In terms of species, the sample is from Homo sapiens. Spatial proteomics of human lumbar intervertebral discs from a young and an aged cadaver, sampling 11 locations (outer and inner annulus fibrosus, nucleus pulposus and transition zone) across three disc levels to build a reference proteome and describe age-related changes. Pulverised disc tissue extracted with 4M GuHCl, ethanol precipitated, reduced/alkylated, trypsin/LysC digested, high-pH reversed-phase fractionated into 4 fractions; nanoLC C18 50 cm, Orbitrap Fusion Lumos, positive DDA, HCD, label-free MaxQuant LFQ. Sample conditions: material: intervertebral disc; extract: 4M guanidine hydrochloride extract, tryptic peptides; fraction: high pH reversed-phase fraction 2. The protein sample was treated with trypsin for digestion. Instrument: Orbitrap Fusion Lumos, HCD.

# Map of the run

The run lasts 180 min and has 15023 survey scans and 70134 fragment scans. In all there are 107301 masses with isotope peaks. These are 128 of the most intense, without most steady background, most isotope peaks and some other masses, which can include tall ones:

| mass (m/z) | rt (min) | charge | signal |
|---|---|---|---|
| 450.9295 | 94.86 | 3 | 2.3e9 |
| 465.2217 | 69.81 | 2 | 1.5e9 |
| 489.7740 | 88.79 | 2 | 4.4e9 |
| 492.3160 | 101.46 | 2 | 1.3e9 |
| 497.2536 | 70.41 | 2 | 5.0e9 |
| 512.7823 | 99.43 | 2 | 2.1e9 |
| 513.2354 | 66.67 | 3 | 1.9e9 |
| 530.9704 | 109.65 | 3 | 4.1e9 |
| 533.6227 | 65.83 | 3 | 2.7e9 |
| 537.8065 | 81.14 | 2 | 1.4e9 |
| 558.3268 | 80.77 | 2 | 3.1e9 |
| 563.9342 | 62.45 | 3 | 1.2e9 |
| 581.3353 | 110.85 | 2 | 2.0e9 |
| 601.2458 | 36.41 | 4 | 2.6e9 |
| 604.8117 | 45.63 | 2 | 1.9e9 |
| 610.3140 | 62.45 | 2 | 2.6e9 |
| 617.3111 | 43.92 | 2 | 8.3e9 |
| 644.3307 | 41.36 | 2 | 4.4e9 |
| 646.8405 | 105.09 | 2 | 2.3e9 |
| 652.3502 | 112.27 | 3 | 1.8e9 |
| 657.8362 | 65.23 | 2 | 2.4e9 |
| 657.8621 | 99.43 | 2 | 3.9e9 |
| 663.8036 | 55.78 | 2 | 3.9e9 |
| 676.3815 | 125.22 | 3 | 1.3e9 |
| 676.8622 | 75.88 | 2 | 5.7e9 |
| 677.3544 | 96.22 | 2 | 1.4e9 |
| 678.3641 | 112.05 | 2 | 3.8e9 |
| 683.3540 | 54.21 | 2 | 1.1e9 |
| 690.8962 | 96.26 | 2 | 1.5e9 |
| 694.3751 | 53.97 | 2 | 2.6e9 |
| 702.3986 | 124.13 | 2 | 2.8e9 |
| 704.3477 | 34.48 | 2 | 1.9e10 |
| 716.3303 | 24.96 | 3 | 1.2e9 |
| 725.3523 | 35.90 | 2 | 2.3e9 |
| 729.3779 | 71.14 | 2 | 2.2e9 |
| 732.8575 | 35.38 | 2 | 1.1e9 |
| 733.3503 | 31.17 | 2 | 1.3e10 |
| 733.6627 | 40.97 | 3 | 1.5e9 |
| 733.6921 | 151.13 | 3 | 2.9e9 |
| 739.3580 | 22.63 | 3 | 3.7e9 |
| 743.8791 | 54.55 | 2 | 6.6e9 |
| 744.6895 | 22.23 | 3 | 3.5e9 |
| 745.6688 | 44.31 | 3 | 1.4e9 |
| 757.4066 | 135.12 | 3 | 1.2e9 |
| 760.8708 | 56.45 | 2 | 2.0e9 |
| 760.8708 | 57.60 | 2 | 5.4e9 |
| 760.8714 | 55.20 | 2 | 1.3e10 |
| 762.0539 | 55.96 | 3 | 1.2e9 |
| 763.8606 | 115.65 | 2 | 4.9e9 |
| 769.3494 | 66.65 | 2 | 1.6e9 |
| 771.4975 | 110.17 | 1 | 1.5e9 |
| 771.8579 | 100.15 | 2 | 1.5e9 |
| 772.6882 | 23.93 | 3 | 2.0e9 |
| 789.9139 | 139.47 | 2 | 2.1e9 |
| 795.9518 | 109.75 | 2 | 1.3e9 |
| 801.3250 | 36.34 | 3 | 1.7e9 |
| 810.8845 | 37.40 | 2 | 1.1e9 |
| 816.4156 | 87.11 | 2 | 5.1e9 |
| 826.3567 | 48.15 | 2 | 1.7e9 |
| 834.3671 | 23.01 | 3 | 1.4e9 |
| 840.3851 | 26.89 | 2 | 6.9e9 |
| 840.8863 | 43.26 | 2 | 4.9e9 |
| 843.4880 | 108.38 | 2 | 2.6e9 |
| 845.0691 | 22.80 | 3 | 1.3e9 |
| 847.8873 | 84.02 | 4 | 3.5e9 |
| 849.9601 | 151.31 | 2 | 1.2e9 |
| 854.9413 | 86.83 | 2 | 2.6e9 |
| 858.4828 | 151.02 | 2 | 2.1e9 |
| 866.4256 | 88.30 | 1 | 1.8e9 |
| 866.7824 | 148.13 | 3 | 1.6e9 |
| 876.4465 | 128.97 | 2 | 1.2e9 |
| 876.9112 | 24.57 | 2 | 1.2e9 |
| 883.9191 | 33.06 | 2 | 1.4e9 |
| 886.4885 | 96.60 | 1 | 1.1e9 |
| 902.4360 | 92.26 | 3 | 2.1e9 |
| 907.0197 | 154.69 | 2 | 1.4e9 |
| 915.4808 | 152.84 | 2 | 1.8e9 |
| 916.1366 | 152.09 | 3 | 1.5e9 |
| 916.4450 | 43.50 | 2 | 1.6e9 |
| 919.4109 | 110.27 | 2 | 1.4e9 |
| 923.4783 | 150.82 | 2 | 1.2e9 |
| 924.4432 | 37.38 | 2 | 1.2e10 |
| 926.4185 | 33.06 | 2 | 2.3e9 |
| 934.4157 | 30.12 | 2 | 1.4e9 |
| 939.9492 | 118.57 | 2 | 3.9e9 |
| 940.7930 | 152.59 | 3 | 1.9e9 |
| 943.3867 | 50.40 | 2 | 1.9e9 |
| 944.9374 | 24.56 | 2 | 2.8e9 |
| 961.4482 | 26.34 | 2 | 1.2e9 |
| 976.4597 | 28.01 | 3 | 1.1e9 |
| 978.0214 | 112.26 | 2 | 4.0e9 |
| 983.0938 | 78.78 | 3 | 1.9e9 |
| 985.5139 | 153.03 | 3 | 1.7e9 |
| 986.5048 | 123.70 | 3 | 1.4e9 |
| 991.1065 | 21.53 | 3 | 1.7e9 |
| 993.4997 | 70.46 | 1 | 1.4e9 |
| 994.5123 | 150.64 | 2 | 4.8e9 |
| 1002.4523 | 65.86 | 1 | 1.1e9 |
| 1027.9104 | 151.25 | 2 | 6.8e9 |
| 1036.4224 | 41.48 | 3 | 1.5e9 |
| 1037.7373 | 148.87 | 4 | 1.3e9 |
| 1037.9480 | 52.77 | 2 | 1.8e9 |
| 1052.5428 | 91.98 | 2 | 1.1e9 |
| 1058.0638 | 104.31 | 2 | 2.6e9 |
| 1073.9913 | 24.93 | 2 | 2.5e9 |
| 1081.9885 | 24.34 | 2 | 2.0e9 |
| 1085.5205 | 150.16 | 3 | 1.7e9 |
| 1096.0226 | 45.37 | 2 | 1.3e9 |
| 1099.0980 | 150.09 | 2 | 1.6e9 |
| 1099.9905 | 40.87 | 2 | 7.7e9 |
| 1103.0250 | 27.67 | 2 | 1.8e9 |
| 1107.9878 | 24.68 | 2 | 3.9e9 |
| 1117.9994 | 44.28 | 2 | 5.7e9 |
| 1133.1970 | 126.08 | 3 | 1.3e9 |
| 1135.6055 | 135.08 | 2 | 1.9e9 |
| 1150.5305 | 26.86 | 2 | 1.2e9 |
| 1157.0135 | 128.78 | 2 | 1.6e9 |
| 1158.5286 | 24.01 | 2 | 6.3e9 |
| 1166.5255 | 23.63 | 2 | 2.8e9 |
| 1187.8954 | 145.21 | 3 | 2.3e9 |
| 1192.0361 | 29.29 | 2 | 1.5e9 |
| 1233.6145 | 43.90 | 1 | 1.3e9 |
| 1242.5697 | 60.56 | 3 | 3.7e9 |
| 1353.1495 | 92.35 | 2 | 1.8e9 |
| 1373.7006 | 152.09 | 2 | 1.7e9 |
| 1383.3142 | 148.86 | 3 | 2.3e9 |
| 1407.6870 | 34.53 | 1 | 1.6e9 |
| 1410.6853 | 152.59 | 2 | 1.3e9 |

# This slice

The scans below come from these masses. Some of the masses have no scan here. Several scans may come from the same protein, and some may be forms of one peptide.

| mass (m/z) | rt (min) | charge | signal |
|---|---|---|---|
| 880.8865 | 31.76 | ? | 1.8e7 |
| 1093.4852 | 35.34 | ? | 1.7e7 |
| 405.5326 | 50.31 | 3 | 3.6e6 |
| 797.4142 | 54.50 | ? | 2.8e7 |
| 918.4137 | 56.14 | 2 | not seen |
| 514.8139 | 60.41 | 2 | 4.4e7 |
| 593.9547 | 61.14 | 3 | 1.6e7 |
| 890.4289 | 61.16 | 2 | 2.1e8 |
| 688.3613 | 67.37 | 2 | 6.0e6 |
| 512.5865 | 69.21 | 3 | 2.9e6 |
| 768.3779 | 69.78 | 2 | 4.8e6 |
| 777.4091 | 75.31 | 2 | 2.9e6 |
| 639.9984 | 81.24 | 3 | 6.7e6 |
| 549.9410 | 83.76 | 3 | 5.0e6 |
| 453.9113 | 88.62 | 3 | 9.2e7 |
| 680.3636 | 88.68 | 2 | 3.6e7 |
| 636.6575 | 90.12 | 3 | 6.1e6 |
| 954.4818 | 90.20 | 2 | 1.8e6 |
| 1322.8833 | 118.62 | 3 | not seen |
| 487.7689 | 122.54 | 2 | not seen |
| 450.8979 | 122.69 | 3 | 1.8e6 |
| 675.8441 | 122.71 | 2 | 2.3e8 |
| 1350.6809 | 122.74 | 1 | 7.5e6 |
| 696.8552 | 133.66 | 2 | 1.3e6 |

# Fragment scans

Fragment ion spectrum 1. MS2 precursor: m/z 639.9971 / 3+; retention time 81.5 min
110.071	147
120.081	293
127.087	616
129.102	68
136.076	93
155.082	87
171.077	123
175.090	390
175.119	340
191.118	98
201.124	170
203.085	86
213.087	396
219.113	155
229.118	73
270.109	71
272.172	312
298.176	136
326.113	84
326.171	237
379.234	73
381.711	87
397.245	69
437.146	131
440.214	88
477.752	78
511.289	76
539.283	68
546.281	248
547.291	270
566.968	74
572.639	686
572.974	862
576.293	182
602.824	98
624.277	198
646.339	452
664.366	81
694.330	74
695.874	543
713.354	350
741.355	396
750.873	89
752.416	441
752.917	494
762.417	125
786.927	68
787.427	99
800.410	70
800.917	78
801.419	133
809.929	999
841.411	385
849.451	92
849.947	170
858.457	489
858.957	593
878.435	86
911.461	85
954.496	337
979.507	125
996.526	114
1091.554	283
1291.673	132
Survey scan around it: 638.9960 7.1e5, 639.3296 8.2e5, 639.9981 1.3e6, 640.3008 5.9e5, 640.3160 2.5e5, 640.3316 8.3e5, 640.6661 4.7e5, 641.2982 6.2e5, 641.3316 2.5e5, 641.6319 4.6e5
Peptide matches: {"AMPN[Deamidated]LVSLHLQHC[Carbamidomethyl]QIR": "confident, 98%"}
Explained peaks: 110.071 immonium H; 175.090 a2; 175.119 y1; 201.124 internal-SL; 203.085 b2; 213.087 internal-PN[Deamidated]; 229.118 internal-N[Deamidated]L; 326.171 internal-PN[Deamidated]L; 477.752 y7^2; 546.281 y8^2; 572.639 y14^3; 572.974 y14^3 13C; 576.293 y4; 602.824 y9^2; 646.339 y10^2; 695.874 y11^2; 713.354 y5; 752.416 y12^2; 752.917 y12^2 13C; 800.917 y13-H2O^2; 801.419 y13-NH3^2; 809.929 y13^2; 841.411 y6; 849.451 y14-H2O^2; 849.947 y14-NH3^2; 858.457 y14^2; 858.957 y14^2 13C; 954.496 y7; 1091.554 y8; 1291.673 y10

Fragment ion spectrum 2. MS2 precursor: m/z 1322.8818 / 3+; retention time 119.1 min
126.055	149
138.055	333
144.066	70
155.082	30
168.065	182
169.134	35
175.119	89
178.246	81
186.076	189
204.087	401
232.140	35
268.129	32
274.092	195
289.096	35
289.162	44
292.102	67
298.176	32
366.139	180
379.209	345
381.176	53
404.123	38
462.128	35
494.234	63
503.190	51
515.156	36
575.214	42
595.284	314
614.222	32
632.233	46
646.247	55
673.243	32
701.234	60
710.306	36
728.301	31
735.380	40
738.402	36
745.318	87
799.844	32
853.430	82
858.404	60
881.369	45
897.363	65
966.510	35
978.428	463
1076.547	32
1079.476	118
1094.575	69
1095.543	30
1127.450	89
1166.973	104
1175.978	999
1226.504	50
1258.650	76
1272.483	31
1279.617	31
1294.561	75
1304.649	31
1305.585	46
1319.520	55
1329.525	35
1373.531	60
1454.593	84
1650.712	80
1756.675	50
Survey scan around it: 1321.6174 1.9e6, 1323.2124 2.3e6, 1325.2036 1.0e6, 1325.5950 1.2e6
Peptide matches: {"IEC[Carbamidomethyl]QDVLDC[Carbamidomethyl]ADPVTPPGEC[Carbamidomethyl]C[Carbamidomethyl]PVC[Carbamidomethyl]SQTPGGGN[Deamidated]TN[Deamidated]FGR": "confident, 98%"}
Explained peaks: 155.082 internal-PG; 175.119 y1; 232.140 y2; 289.096 internal-C[Carbamidomethyl]Q; 298.176 internal-PVT; 379.209 y3; 381.176 internal-PPGE; 404.123 internal-C[Carbamidomethyl]QD; 462.128 internal-DC[Carbamidomethyl]AD; 494.234 y4; 503.190 internal-C[Carbamidomethyl]QDV; 595.284 y5; 646.247 b5; 701.234 internal-PPGEC[Carbamidomethyl]C[Carbamidomethyl]; 710.306 y6; 745.318 b6; 858.404 b7; 881.369 y9; 897.363 y17-NH3^2; 978.428 y10; 1079.476 y11; 1127.450 y21^2; 1166.973 y22-H2O^2; 1175.978 y22^2; 1226.504 y23^2; 1294.561 y13; 1319.520 b11; 1454.593 y14; 1650.712 y16

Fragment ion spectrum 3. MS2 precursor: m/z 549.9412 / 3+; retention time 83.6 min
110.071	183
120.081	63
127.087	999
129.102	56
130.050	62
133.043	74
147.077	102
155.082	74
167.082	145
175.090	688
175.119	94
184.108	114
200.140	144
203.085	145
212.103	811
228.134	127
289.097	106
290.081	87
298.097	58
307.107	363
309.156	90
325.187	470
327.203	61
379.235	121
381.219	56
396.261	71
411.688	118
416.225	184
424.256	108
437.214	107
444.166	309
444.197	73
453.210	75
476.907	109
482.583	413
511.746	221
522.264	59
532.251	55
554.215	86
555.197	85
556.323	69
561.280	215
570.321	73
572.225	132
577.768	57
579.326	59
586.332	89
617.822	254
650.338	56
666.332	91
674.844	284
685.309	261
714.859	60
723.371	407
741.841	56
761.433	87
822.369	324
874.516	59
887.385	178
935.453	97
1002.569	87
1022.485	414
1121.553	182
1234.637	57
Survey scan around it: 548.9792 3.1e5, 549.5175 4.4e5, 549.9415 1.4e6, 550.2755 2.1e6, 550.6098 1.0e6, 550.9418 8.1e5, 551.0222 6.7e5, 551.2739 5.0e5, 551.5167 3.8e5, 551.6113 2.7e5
Against scan 1, this peptide measures about 270.17 Da lighter. The peaks in common include that scan's b2. Shifted by that mass, divided by the ion's charge: that scan's y13^2 to 674.844 (y11^2 here), y14^2 to 723.371 (y12^2 here), y14^3 to 482.583 (y12^3 here).
Peptide matches: {"AMPNLVSLHLQHC[Carbamidomethyl]Q": "confident, 99%"}
Explained peaks: 110.071 immonium H; 130.050 y1-NH3; 133.043 immonium C(cam); 147.077 y1; 175.090 a2; 184.108 internal-PN-CO; 200.140 internal-NL-CO; 203.085 b2; 212.103 internal-PN; 228.134 internal-NL; 289.097 y2-H2O; 290.081 y2-NH3; 298.097 internal-HC[Carbamidomethyl]; 307.107 y2; 325.187 internal-PNL; 327.203 internal-NLV; 411.688 y6^2; 424.256 internal-PNLV; 444.166 y3; 482.583 y12^3; 511.746 y8^2; 554.215 y4-H2O; 555.197 y4-NH3; 561.280 y9^2; 572.225 y4; 617.822 y10^2; 666.332 y11-NH3^2; 674.844 y11^2; 685.309 y5; 714.859 y12-NH3^2; 723.371 y12^2; 822.369 y6; 935.453 y7; 1022.485 y8; 1121.553 y9; 1234.637 y10

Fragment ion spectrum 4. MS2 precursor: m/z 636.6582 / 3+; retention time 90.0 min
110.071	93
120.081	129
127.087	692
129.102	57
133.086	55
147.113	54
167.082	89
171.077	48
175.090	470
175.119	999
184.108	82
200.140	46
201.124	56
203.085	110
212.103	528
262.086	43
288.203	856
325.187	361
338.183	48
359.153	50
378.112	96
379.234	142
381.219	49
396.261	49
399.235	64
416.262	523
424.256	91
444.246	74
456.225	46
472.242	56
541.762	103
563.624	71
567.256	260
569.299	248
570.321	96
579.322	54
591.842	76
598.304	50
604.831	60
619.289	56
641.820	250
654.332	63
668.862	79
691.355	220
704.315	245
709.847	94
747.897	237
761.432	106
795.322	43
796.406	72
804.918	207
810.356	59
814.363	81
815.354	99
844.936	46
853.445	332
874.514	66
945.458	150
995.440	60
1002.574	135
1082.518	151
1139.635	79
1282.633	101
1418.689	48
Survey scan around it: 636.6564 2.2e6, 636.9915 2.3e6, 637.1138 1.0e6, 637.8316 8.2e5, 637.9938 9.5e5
Against scan 1, the neutral mass is about 10.02 Da lighter. Shared peaks include scan 1's b2 and y1. Moved by the same mass, divided by the ion's charge: scan 1's y13^2 to 804.918, y14^2 to 853.445, y14^3 to 569.299.
Peptide matches: {"AMPNLVSLHLQHC[Trioxidation]QIR": "fairly confident, 90%"}
Explained peaks: 110.071 immonium H; 175.090 a2; 175.119 y1; 184.108 internal-PN-CO; 201.124 internal-SL; 203.085 b2; 212.103 internal-PN; 288.203 y2; 325.187 internal-PNL; 338.183 internal-SLH; 399.235 y3-NH3; 416.262 y3; 424.256 internal-PNLV; 456.225 internal-MPNL; 541.762 y8^2; 567.256 y4; 569.299 y14^3; 598.304 y9^2; 641.820 y10^2; 691.355 y11^2; 704.315 y5; 747.897 y12^2; 796.406 y13-NH3^2; 804.918 y13^2; 815.354 y6-NH3; 844.936 y14-NH3^2; 853.445 y14^2; 945.458 y7; 1082.518 y8; 1282.633 y10

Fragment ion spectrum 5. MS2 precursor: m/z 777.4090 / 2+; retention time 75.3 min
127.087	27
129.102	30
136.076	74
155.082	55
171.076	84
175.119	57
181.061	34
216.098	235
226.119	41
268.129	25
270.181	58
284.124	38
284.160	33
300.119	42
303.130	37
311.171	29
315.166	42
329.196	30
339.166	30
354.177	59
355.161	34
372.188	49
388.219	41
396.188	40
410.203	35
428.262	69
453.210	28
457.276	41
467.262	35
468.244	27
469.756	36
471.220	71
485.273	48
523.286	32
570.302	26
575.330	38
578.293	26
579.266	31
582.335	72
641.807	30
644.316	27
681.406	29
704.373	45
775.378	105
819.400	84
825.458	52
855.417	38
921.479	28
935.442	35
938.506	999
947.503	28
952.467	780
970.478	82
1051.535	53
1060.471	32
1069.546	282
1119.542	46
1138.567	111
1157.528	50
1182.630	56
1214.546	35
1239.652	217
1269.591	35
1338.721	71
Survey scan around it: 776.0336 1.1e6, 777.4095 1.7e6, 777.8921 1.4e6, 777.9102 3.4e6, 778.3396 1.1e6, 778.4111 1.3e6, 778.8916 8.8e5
Peptide matches: {"SQVGLMP[Oxidation]GSVGPVGPR": "confident, 99%"}
Explained peaks: 127.087 internal-GP-CO; 155.082 internal-GP; 171.076 internal-P[Oxidation]G; 175.119 y1; 216.098 b2; 270.181 internal-VGL; 311.171 internal-GPVG; 315.166 b3; 329.196 y3; 354.177 b4-H2O; 355.161 b4-NH3; 372.188 b4; 428.262 y4; 457.276 a5; 467.262 b5-H2O; 468.244 b5-NH3; 469.756 y10^2; 485.273 b5; 582.335 y6; 681.406 y7; 825.458 y9; 921.479 y10-NH3; 938.506 y10; 1051.535 y11-H2O; 1069.546 y11; 1182.630 y12; 1239.652 y13; 1338.721 y14

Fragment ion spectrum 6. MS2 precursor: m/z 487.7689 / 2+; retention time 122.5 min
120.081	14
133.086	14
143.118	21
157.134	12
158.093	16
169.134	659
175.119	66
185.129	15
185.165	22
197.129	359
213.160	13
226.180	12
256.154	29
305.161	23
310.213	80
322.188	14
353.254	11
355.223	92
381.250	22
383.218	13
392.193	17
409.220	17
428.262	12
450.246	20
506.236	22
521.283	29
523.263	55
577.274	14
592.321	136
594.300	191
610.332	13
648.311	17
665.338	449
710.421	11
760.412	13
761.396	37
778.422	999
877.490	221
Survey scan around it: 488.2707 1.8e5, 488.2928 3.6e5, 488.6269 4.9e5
Peptide matches: {"PVLAANSFR": "fairly confident, 90%"}
Explained peaks: 120.081 immonium F; 157.134 internal-LA-CO; 158.093 y1-NH3; 169.134 a2; 175.119 y1; 185.129 internal-LA; 185.165 internal-VL-CO; 197.129 b2; 213.160 internal-VL; 305.161 y2-NH3; 310.213 b3; 322.188 y2; 353.254 a4; 381.250 b4; 392.193 y3-NH3; 409.220 y3; 506.236 y4-NH3; 523.263 y4; 577.274 y5-NH3; 594.300 y5; 648.311 y6-NH3; 665.338 y6; 760.412 y7-H2O; 761.396 y7-NH3; 778.422 y7; 877.490 y8

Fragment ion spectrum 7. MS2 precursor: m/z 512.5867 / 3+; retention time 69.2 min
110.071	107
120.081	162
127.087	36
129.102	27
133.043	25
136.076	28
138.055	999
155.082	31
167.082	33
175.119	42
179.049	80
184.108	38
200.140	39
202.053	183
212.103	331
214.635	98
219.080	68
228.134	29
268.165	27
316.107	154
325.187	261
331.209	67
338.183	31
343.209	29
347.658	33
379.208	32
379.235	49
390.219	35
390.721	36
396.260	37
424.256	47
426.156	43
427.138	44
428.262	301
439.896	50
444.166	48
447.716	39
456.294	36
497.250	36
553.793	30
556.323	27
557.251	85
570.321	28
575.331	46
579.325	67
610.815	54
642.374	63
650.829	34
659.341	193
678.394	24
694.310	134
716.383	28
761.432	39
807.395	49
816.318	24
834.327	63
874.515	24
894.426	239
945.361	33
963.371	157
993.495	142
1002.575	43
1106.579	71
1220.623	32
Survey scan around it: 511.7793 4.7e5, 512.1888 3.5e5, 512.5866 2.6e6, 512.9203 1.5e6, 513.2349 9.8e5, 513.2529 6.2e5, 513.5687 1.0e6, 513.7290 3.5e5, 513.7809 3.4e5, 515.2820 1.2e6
Peptide matches: {"AM[Oxidation]PNLVSLHLQHC[Carbamidomethyl]": "confident, 99%"}
Explained peaks: 110.071 immonium H; 133.043 immonium C(cam); 155.082 b2-CH4SO; 179.049 y1; 219.080 b2; 316.107 y2; 325.187 internal-PNL; 338.183 internal-SLH; 347.658 y5^2; 379.208 internal-HLQ; 424.256 internal-PNLV; 426.156 y3-H2O; 427.138 y3-NH3; 439.896 y11^3; 444.166 y3; 447.716 y7^2; 497.250 y8^2; 553.793 y9^2; 557.251 y4; 650.829 y11-NH3^2; 659.341 y11^2; 694.310 y5; 807.395 y6; 894.426 y7; 993.495 y8; 1106.579 y9

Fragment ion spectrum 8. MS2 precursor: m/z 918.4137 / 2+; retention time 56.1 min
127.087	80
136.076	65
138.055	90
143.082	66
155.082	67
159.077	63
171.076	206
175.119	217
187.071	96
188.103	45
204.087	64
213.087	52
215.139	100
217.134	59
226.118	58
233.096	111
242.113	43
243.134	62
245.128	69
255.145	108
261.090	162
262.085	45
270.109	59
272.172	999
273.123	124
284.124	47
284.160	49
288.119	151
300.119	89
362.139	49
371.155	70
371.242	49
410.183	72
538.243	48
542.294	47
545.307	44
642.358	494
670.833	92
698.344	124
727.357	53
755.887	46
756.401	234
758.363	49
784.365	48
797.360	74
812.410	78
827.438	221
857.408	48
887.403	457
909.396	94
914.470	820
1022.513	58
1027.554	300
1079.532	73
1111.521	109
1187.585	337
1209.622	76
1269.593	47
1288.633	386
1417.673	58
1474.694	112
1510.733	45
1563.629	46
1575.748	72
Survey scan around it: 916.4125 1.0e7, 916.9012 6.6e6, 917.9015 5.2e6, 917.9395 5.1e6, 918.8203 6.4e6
Peptide matches: {"METGETC[Carbamidomethyl]ISANPSSVPR": "confident, 99%"}
Explained peaks: 159.077 internal-TG; 175.119 y1; 187.071 internal-GE; 233.096 a2; 255.145 y2-NH3; 261.090 b2; 262.085 internal-TC[Carbamidomethyl]; 270.109 internal-ETG-H2O; 272.172 y2; 284.160 internal-SVP; 288.119 internal-ETG; 362.139 b3; 371.242 y3; 545.307 y5; 642.358 y6; 756.401 y7; 827.438 y8; 914.470 y9; 1027.554 y10; 1187.585 y11; 1288.633 y12; 1417.673 y13; 1474.694 y14; 1575.748 y15

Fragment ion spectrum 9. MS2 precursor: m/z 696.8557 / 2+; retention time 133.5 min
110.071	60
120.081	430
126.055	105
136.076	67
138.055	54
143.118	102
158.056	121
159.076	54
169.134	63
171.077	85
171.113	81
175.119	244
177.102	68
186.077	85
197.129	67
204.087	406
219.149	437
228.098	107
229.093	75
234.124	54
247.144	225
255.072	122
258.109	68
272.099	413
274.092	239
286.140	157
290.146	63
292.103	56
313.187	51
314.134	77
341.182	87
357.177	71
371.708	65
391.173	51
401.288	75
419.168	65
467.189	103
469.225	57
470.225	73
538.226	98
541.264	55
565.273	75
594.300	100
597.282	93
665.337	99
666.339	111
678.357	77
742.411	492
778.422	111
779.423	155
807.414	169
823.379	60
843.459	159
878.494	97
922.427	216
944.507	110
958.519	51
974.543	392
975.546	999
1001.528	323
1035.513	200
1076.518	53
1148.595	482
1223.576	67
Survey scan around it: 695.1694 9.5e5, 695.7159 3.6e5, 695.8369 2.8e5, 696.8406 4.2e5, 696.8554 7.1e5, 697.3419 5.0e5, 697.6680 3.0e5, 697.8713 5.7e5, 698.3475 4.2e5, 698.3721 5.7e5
Relative to scan 6, this peptide measures about 418.17 Da heavier. Shared peaks include that scan's y1, y5, y6 and y7.
Peptide matches: {"[Carbamyl]-NNFPVLAANSFR": "fairly confident, 85%"}
Explained peaks: 120.081 immonium F; 158.056 b1; 175.119 y1; 255.072 b2-NH3; 272.099 b2; 391.173 a3; 419.168 b3; 594.300 y5; 597.282 b5-H2O; 665.337 y6; 778.422 y7; 974.543 y9

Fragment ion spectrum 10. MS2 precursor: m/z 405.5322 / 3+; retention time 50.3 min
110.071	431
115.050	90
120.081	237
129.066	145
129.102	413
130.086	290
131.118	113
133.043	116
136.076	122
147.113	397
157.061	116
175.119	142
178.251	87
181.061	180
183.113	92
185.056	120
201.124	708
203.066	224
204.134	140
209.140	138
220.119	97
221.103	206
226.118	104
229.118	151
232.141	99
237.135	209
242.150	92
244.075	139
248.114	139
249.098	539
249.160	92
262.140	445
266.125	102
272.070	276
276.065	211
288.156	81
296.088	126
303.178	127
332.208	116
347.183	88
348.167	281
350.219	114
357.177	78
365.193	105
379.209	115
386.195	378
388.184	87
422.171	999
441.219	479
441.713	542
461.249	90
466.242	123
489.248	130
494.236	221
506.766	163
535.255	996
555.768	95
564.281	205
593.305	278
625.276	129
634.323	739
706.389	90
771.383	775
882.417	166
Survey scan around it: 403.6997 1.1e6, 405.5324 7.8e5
Peptide matches: {"SDLQHVIC[Carbamidomethyl]DK": "confident, 99%"}
Explained peaks: 110.071 immonium H; 129.102 y1-H2O; 130.086 y1-NH3; 133.043 immonium C(cam); 147.113 y1; 185.056 b2-H2O; 201.124 internal-DL-CO; 203.066 b2; 209.140 internal-HV-CO; 229.118 internal-DL; 237.135 internal-HV; 242.150 internal-LQ; 262.140 y2; 266.125 internal-QH; 276.065 internal-C[Carbamidomethyl]D; 288.156 a3; 350.219 internal-HVI; 357.177 internal-DLQ; 365.193 internal-QHV; 379.209 internal-LQH; 386.195 y6^2; 422.171 y3; 441.219 y7-H2O^2; 441.713 y7-NH3^2; 494.236 internal-DLQH; 506.766 y8^2; 535.255 y4; 555.768 y9-NH3^2; 564.281 y9^2; 634.323 y5; 771.383 y6; 882.417 y7-NH3

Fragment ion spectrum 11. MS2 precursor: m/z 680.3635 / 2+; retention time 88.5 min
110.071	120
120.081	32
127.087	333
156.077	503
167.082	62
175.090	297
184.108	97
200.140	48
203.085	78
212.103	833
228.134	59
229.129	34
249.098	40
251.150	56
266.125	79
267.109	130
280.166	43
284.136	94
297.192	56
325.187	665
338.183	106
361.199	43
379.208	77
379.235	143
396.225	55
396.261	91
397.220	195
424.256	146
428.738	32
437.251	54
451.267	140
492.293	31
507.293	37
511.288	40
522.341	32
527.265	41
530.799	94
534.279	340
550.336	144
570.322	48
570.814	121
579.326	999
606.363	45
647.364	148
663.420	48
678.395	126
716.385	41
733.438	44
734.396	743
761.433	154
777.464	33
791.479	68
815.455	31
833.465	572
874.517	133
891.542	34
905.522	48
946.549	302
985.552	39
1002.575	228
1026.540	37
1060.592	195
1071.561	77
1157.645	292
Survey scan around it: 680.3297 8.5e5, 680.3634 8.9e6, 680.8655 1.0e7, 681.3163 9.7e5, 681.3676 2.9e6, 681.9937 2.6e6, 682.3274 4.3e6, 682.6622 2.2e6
Against scan 3, this peptide measures about 288.09 Da lighter. The peaks in common include scan 3's b2. Moved by the same mass: scan 3's y3 to 156.077 (y1 here), y4 to 284.136 (y2 here), y5 to 397.220 (y3 here), y6 to 534.279 (y4 here), y7 to 647.364 (y5 here).
Peptide matches: {"AMPNLVSLHLQH": "confident, 99%"}
Explained peaks: 110.071 immonium H; 156.077 y1; 175.090 a2; 184.108 internal-PN-CO; 200.140 internal-NL-CO; 203.085 b2; 212.103 internal-PN; 228.134 internal-NL; 251.150 internal-LH; 266.125 y2-H2O; 267.109 y2-NH3; 284.136 y2; 325.187 internal-PNL; 338.183 internal-SLH; 379.208 y3-H2O; 397.220 y3; 424.256 internal-PNLV; 437.251 internal-VSLH; 451.267 internal-SLHL; 492.293 internal-LHLQ; 511.288 internal-PNLVS; 527.265 b5; 530.799 y9^2; 534.279 y4; 570.322 y10-H2O^2; 570.814 y10-NH3^2; 579.326 y10^2; 647.364 y5; 716.385 y6-H2O; 734.396 y6; 815.455 y7-H2O; 833.465 y7; 946.549 y8; 1060.592 y9; 1157.645 y10

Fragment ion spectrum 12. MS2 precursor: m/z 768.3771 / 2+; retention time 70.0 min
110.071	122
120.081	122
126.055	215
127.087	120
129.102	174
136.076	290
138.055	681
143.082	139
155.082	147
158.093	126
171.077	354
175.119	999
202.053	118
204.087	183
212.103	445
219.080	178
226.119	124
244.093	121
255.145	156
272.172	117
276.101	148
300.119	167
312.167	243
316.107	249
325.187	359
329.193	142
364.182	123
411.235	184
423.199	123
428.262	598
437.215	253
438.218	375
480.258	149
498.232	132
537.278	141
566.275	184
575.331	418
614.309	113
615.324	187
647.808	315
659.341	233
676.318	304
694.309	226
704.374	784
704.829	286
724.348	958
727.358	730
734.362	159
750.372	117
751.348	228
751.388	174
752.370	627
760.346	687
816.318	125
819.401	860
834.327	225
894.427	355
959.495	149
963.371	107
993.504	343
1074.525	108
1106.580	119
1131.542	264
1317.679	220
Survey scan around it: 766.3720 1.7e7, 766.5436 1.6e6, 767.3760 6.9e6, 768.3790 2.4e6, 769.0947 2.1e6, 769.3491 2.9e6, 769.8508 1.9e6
The same neutral mass as scan 7, at another charge. The peaks in common include scan 7's b2, y2, y5, y7, y8, y9 and y11^2.
Peptide matches: {"AM[Oxidation]PNLVSLHLQHC[Carbamidomethyl]": "confident, 99%"}
Explained peaks: 110.071 immonium H; 155.082 b2-CH4SO; 219.080 b2; 316.107 y2; 659.341 y11^2; 694.309 y5; 724.348 y12-NH3^2; 894.427 y7; 993.504 y8; 1106.580 y9; 1317.679 y11

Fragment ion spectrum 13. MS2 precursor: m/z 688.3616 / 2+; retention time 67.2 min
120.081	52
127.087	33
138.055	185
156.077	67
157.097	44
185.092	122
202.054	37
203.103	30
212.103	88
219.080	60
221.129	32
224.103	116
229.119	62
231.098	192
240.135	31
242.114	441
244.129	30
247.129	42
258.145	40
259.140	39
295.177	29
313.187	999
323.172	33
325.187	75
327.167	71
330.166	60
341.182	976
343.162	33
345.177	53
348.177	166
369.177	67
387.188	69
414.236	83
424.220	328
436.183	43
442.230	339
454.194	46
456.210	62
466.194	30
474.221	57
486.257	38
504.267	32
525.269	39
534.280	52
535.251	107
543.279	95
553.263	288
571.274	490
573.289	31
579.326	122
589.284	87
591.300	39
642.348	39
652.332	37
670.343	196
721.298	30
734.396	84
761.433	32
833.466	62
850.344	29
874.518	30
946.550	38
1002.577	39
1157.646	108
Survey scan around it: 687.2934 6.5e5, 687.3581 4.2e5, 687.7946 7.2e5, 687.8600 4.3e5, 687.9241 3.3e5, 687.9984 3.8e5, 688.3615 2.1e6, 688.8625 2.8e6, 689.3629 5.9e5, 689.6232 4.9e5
Against scan 11, this peptide measures about 16.00 Da heavier. The peaks in common include scan 11's y1, y4, y6, y7, y8, y10 and y10^2. Shifted by that mass: scan 11's b2 to 219.080.
Peptide matches: {"AM[Oxidation]PNLVSLHLQH": "leaning, 70%"}
Explained peaks: 156.077 y1; 219.080 b2; 534.280 y4; 579.326 y10^2; 734.396 y6; 833.466 y7; 946.550 y8; 1157.646 y10

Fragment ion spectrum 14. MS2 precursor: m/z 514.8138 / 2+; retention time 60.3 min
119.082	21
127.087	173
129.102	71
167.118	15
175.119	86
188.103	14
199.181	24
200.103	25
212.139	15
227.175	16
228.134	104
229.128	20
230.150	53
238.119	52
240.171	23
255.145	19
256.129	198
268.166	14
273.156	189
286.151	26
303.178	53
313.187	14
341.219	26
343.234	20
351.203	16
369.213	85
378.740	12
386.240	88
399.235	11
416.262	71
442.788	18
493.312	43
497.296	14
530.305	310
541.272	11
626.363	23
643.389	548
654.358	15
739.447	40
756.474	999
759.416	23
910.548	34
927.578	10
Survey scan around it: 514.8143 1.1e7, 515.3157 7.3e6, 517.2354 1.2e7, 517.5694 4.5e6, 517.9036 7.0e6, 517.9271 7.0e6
Peptide matches: {"TK[Carbamyl]LLNLQR": "fairly confident, 85%"}
Explained peaks: 175.119 y1; 199.181 internal-LL-CO; 227.175 internal-LL; 228.134 internal-LN; 255.145 b2-H2O; 256.129 b2-NH3; 273.156 b2; 286.151 y2-NH3; 303.178 y2; 341.219 internal-LLN; 369.213 b3-NH3; 378.740 y6^2; 386.240 b3; 399.235 y3-NH3; 416.262 y3; 530.305 y4; 626.363 y5-NH3; 643.389 y5; 739.447 y6-NH3; 756.474 y6; 910.548 y7-NH3; 927.578 y7

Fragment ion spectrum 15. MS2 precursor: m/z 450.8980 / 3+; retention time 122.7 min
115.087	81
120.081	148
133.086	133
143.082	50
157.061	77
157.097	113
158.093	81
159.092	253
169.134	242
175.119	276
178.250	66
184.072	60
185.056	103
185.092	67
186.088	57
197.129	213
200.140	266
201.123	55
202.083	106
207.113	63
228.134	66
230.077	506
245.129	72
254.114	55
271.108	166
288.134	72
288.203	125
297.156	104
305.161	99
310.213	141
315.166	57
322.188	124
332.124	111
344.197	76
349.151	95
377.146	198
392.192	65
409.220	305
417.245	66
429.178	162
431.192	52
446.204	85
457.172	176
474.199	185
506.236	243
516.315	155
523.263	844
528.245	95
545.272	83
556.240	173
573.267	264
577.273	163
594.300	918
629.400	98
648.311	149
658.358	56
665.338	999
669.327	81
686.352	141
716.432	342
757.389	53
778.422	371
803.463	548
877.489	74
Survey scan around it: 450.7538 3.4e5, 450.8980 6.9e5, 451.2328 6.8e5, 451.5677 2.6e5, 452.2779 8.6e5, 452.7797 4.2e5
Against scan 9, this peptide measures about 42.02 Da lighter. Recurring here: that scan's y1, y5, y6 and y7. Moved by the same mass: that scan's b2 to 230.077, b3 to 377.146.
Peptide matches: {"NN[Deamidated]FPVLAANSFR": "fairly confident, 90%", "N[Deamidated]NFPVLAANSFR": "doubtful, 10%"}
Same sequence; the site is what is uncertain.
Explained peaks under the best match: 115.087 internal-AA-CO; 120.081 immonium F; 143.082 internal-AA; 158.093 y1-NH3; 169.134 internal-PV-CO; 175.119 y1; 186.088 internal-AN; 197.129 internal-PV; 202.083 a2; 230.077 b2; 245.129 internal-FP; 305.161 y2-NH3; 310.213 internal-PVL; 322.188 y2; 344.197 internal-FPV; 349.151 a3; 377.146 b3; 392.192 y3-NH3; 409.220 y3; 446.204 a4; 457.172 b4-NH3; 474.199 b4; 506.236 y4-NH3; 523.263 y4; 545.272 a5; 556.240 b5-NH3; 573.267 b5; 577.273 y5-NH3; 594.300 y5; 648.311 y6-NH3; 658.358 a6; 665.338 y6; 669.327 b6-NH3; 686.352 b6; 757.389 b7; 778.422 y7; 877.489 y8

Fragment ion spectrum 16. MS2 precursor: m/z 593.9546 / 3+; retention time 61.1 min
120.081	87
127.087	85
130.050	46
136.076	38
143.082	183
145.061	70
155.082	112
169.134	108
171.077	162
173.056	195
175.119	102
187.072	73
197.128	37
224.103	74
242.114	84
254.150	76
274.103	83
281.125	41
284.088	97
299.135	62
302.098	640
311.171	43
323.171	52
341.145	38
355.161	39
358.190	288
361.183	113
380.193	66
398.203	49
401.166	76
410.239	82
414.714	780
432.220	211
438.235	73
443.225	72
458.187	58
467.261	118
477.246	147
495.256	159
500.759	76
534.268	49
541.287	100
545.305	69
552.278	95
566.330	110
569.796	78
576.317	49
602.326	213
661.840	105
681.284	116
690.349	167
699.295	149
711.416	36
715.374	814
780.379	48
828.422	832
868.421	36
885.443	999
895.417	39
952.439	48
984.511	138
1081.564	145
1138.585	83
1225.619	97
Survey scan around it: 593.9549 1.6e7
Peptide matches: {"DGEVGPSGPVGP[Oxidation]P[Oxidation]GLAGER": "fairly confident, 90%"}
Explained peaks: 127.087 internal-GP-CO; 143.082 internal-GP[Oxidation]-CO; 145.061 a2; 155.082 internal-GP; 169.134 internal-PV-CO; 171.077 internal-GP[Oxidation]; 173.056 b2; 175.119 y1; 187.072 internal-GE; 197.128 internal-PV; 224.103 internal-GPS-H2O; 242.114 internal-GPS; 254.150 internal-VGP; 274.103 a3; 284.088 b3-H2O; 299.135 internal-GPSG; 302.098 b3; 311.171 internal-GPVG; 341.145 internal-GP[Oxidation]P[Oxidation]G; 358.190 y7^2; 361.183 y3; 401.166 b4; 414.714 y8^2; 432.220 y4; 438.235 internal-PSGPV; 443.225 y9^2; 458.187 b5; 495.256 internal-PSGPVG; 541.287 y11^2; 545.305 y5; 569.796 y12^2; 602.326 y6; 661.840 y14^2; 681.284 b8-H2O; 690.349 y15^2; 699.295 b8; 715.374 y7; 828.422 y8; 868.421 y9-NH3; 885.443 y9; 895.417 b10; 952.439 b11; 984.511 y10; 1081.564 y11; 1138.585 y12; 1225.619 y13

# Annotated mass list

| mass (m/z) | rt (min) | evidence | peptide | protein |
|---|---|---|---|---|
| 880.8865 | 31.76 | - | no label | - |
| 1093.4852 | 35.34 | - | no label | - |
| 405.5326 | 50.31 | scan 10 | SDLQHVIC[Carbamidomethyl]DK | CHAD |
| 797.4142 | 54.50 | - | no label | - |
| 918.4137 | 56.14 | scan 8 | METGETC[Carbamidomethyl]ISANPSSVPR | COL5A2 |
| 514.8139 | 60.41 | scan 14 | TK[Carbamyl]LLNLQR | CHAD |
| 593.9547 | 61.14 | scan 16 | DGEVGPSGPVGP[Oxidation]P[Oxidation]GLAGER | COL5A2 |
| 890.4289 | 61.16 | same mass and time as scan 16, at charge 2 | DGEVGPSGPVGP[Oxidation]P[Oxidation]GLAGER | COL5A2 |
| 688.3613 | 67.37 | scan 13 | AM[Oxidation]PNLVSLHLQH (uncertain) | CHAD, if the peptide is right |
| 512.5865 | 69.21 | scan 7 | AM[Oxidation]PNLVSLHLQHC[Carbamidomethyl] | CHAD |
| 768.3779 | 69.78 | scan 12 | AM[Oxidation]PNLVSLHLQHC[Carbamidomethyl] | CHAD |
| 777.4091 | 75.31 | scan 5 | SQVGLMP[Oxidation]GSVGPVGPR | COL5A2 |
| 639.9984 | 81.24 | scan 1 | AMPN[Deamidated]LVSLHLQHC[Carbamidomethyl]QIR | CHAD |
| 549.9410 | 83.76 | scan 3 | AMPNLVSLHLQHC[Carbamidomethyl]Q | CHAD |
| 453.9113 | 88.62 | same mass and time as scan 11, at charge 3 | AMPNLVSLHLQH | CHAD |
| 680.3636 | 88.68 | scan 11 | AMPNLVSLHLQH | CHAD |
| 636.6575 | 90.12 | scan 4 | AMPNLVSLHLQHC[Trioxidation]QIR | CHAD |
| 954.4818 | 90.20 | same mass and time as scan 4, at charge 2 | AMPNLVSLHLQHC[Trioxidation]QIR | CHAD |
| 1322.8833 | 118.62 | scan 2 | IEC[Carbamidomethyl]QDVLDC[Carbamidomethyl]ADPVTPPGEC[Carbamidomethyl]C[Carbamidomethyl]PVC[Carbamidomethyl]SQTPGGGN[Deamidated]TN[Deamidated]FGR | COL5A2 |
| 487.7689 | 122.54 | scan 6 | PVLAANSFR | CHAD |
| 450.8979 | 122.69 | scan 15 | NN[Deamidated]FPVLAANSFR (site uncertain) | CHAD |
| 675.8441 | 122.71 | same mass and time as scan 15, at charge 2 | NN[Deamidated]FPVLAANSFR (site uncertain) | CHAD |
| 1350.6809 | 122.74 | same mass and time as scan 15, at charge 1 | NN[Deamidated]FPVLAANSFR (site uncertain) | CHAD |
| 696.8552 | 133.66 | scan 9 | [Carbamyl]-NNFPVLAANSFR | CHAD |

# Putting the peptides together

- Scans 1, 3, 4, 6, 7, 9, 10, 11, 12, 14 and 15: 8 peptides of Chondroadherin (CHAD, O15335). These scans cover residues 31-40 and 53-88 of its 359 residues. Scan 13 may belong here too.
- Scans 2, 5, 8 and 16: 4 peptides of Collagen alpha-2(V) chain (COL5A2, P05997). These scans cover residues 74-109, 206-221, 647-665 and 1330-1346 of its 1499 residues.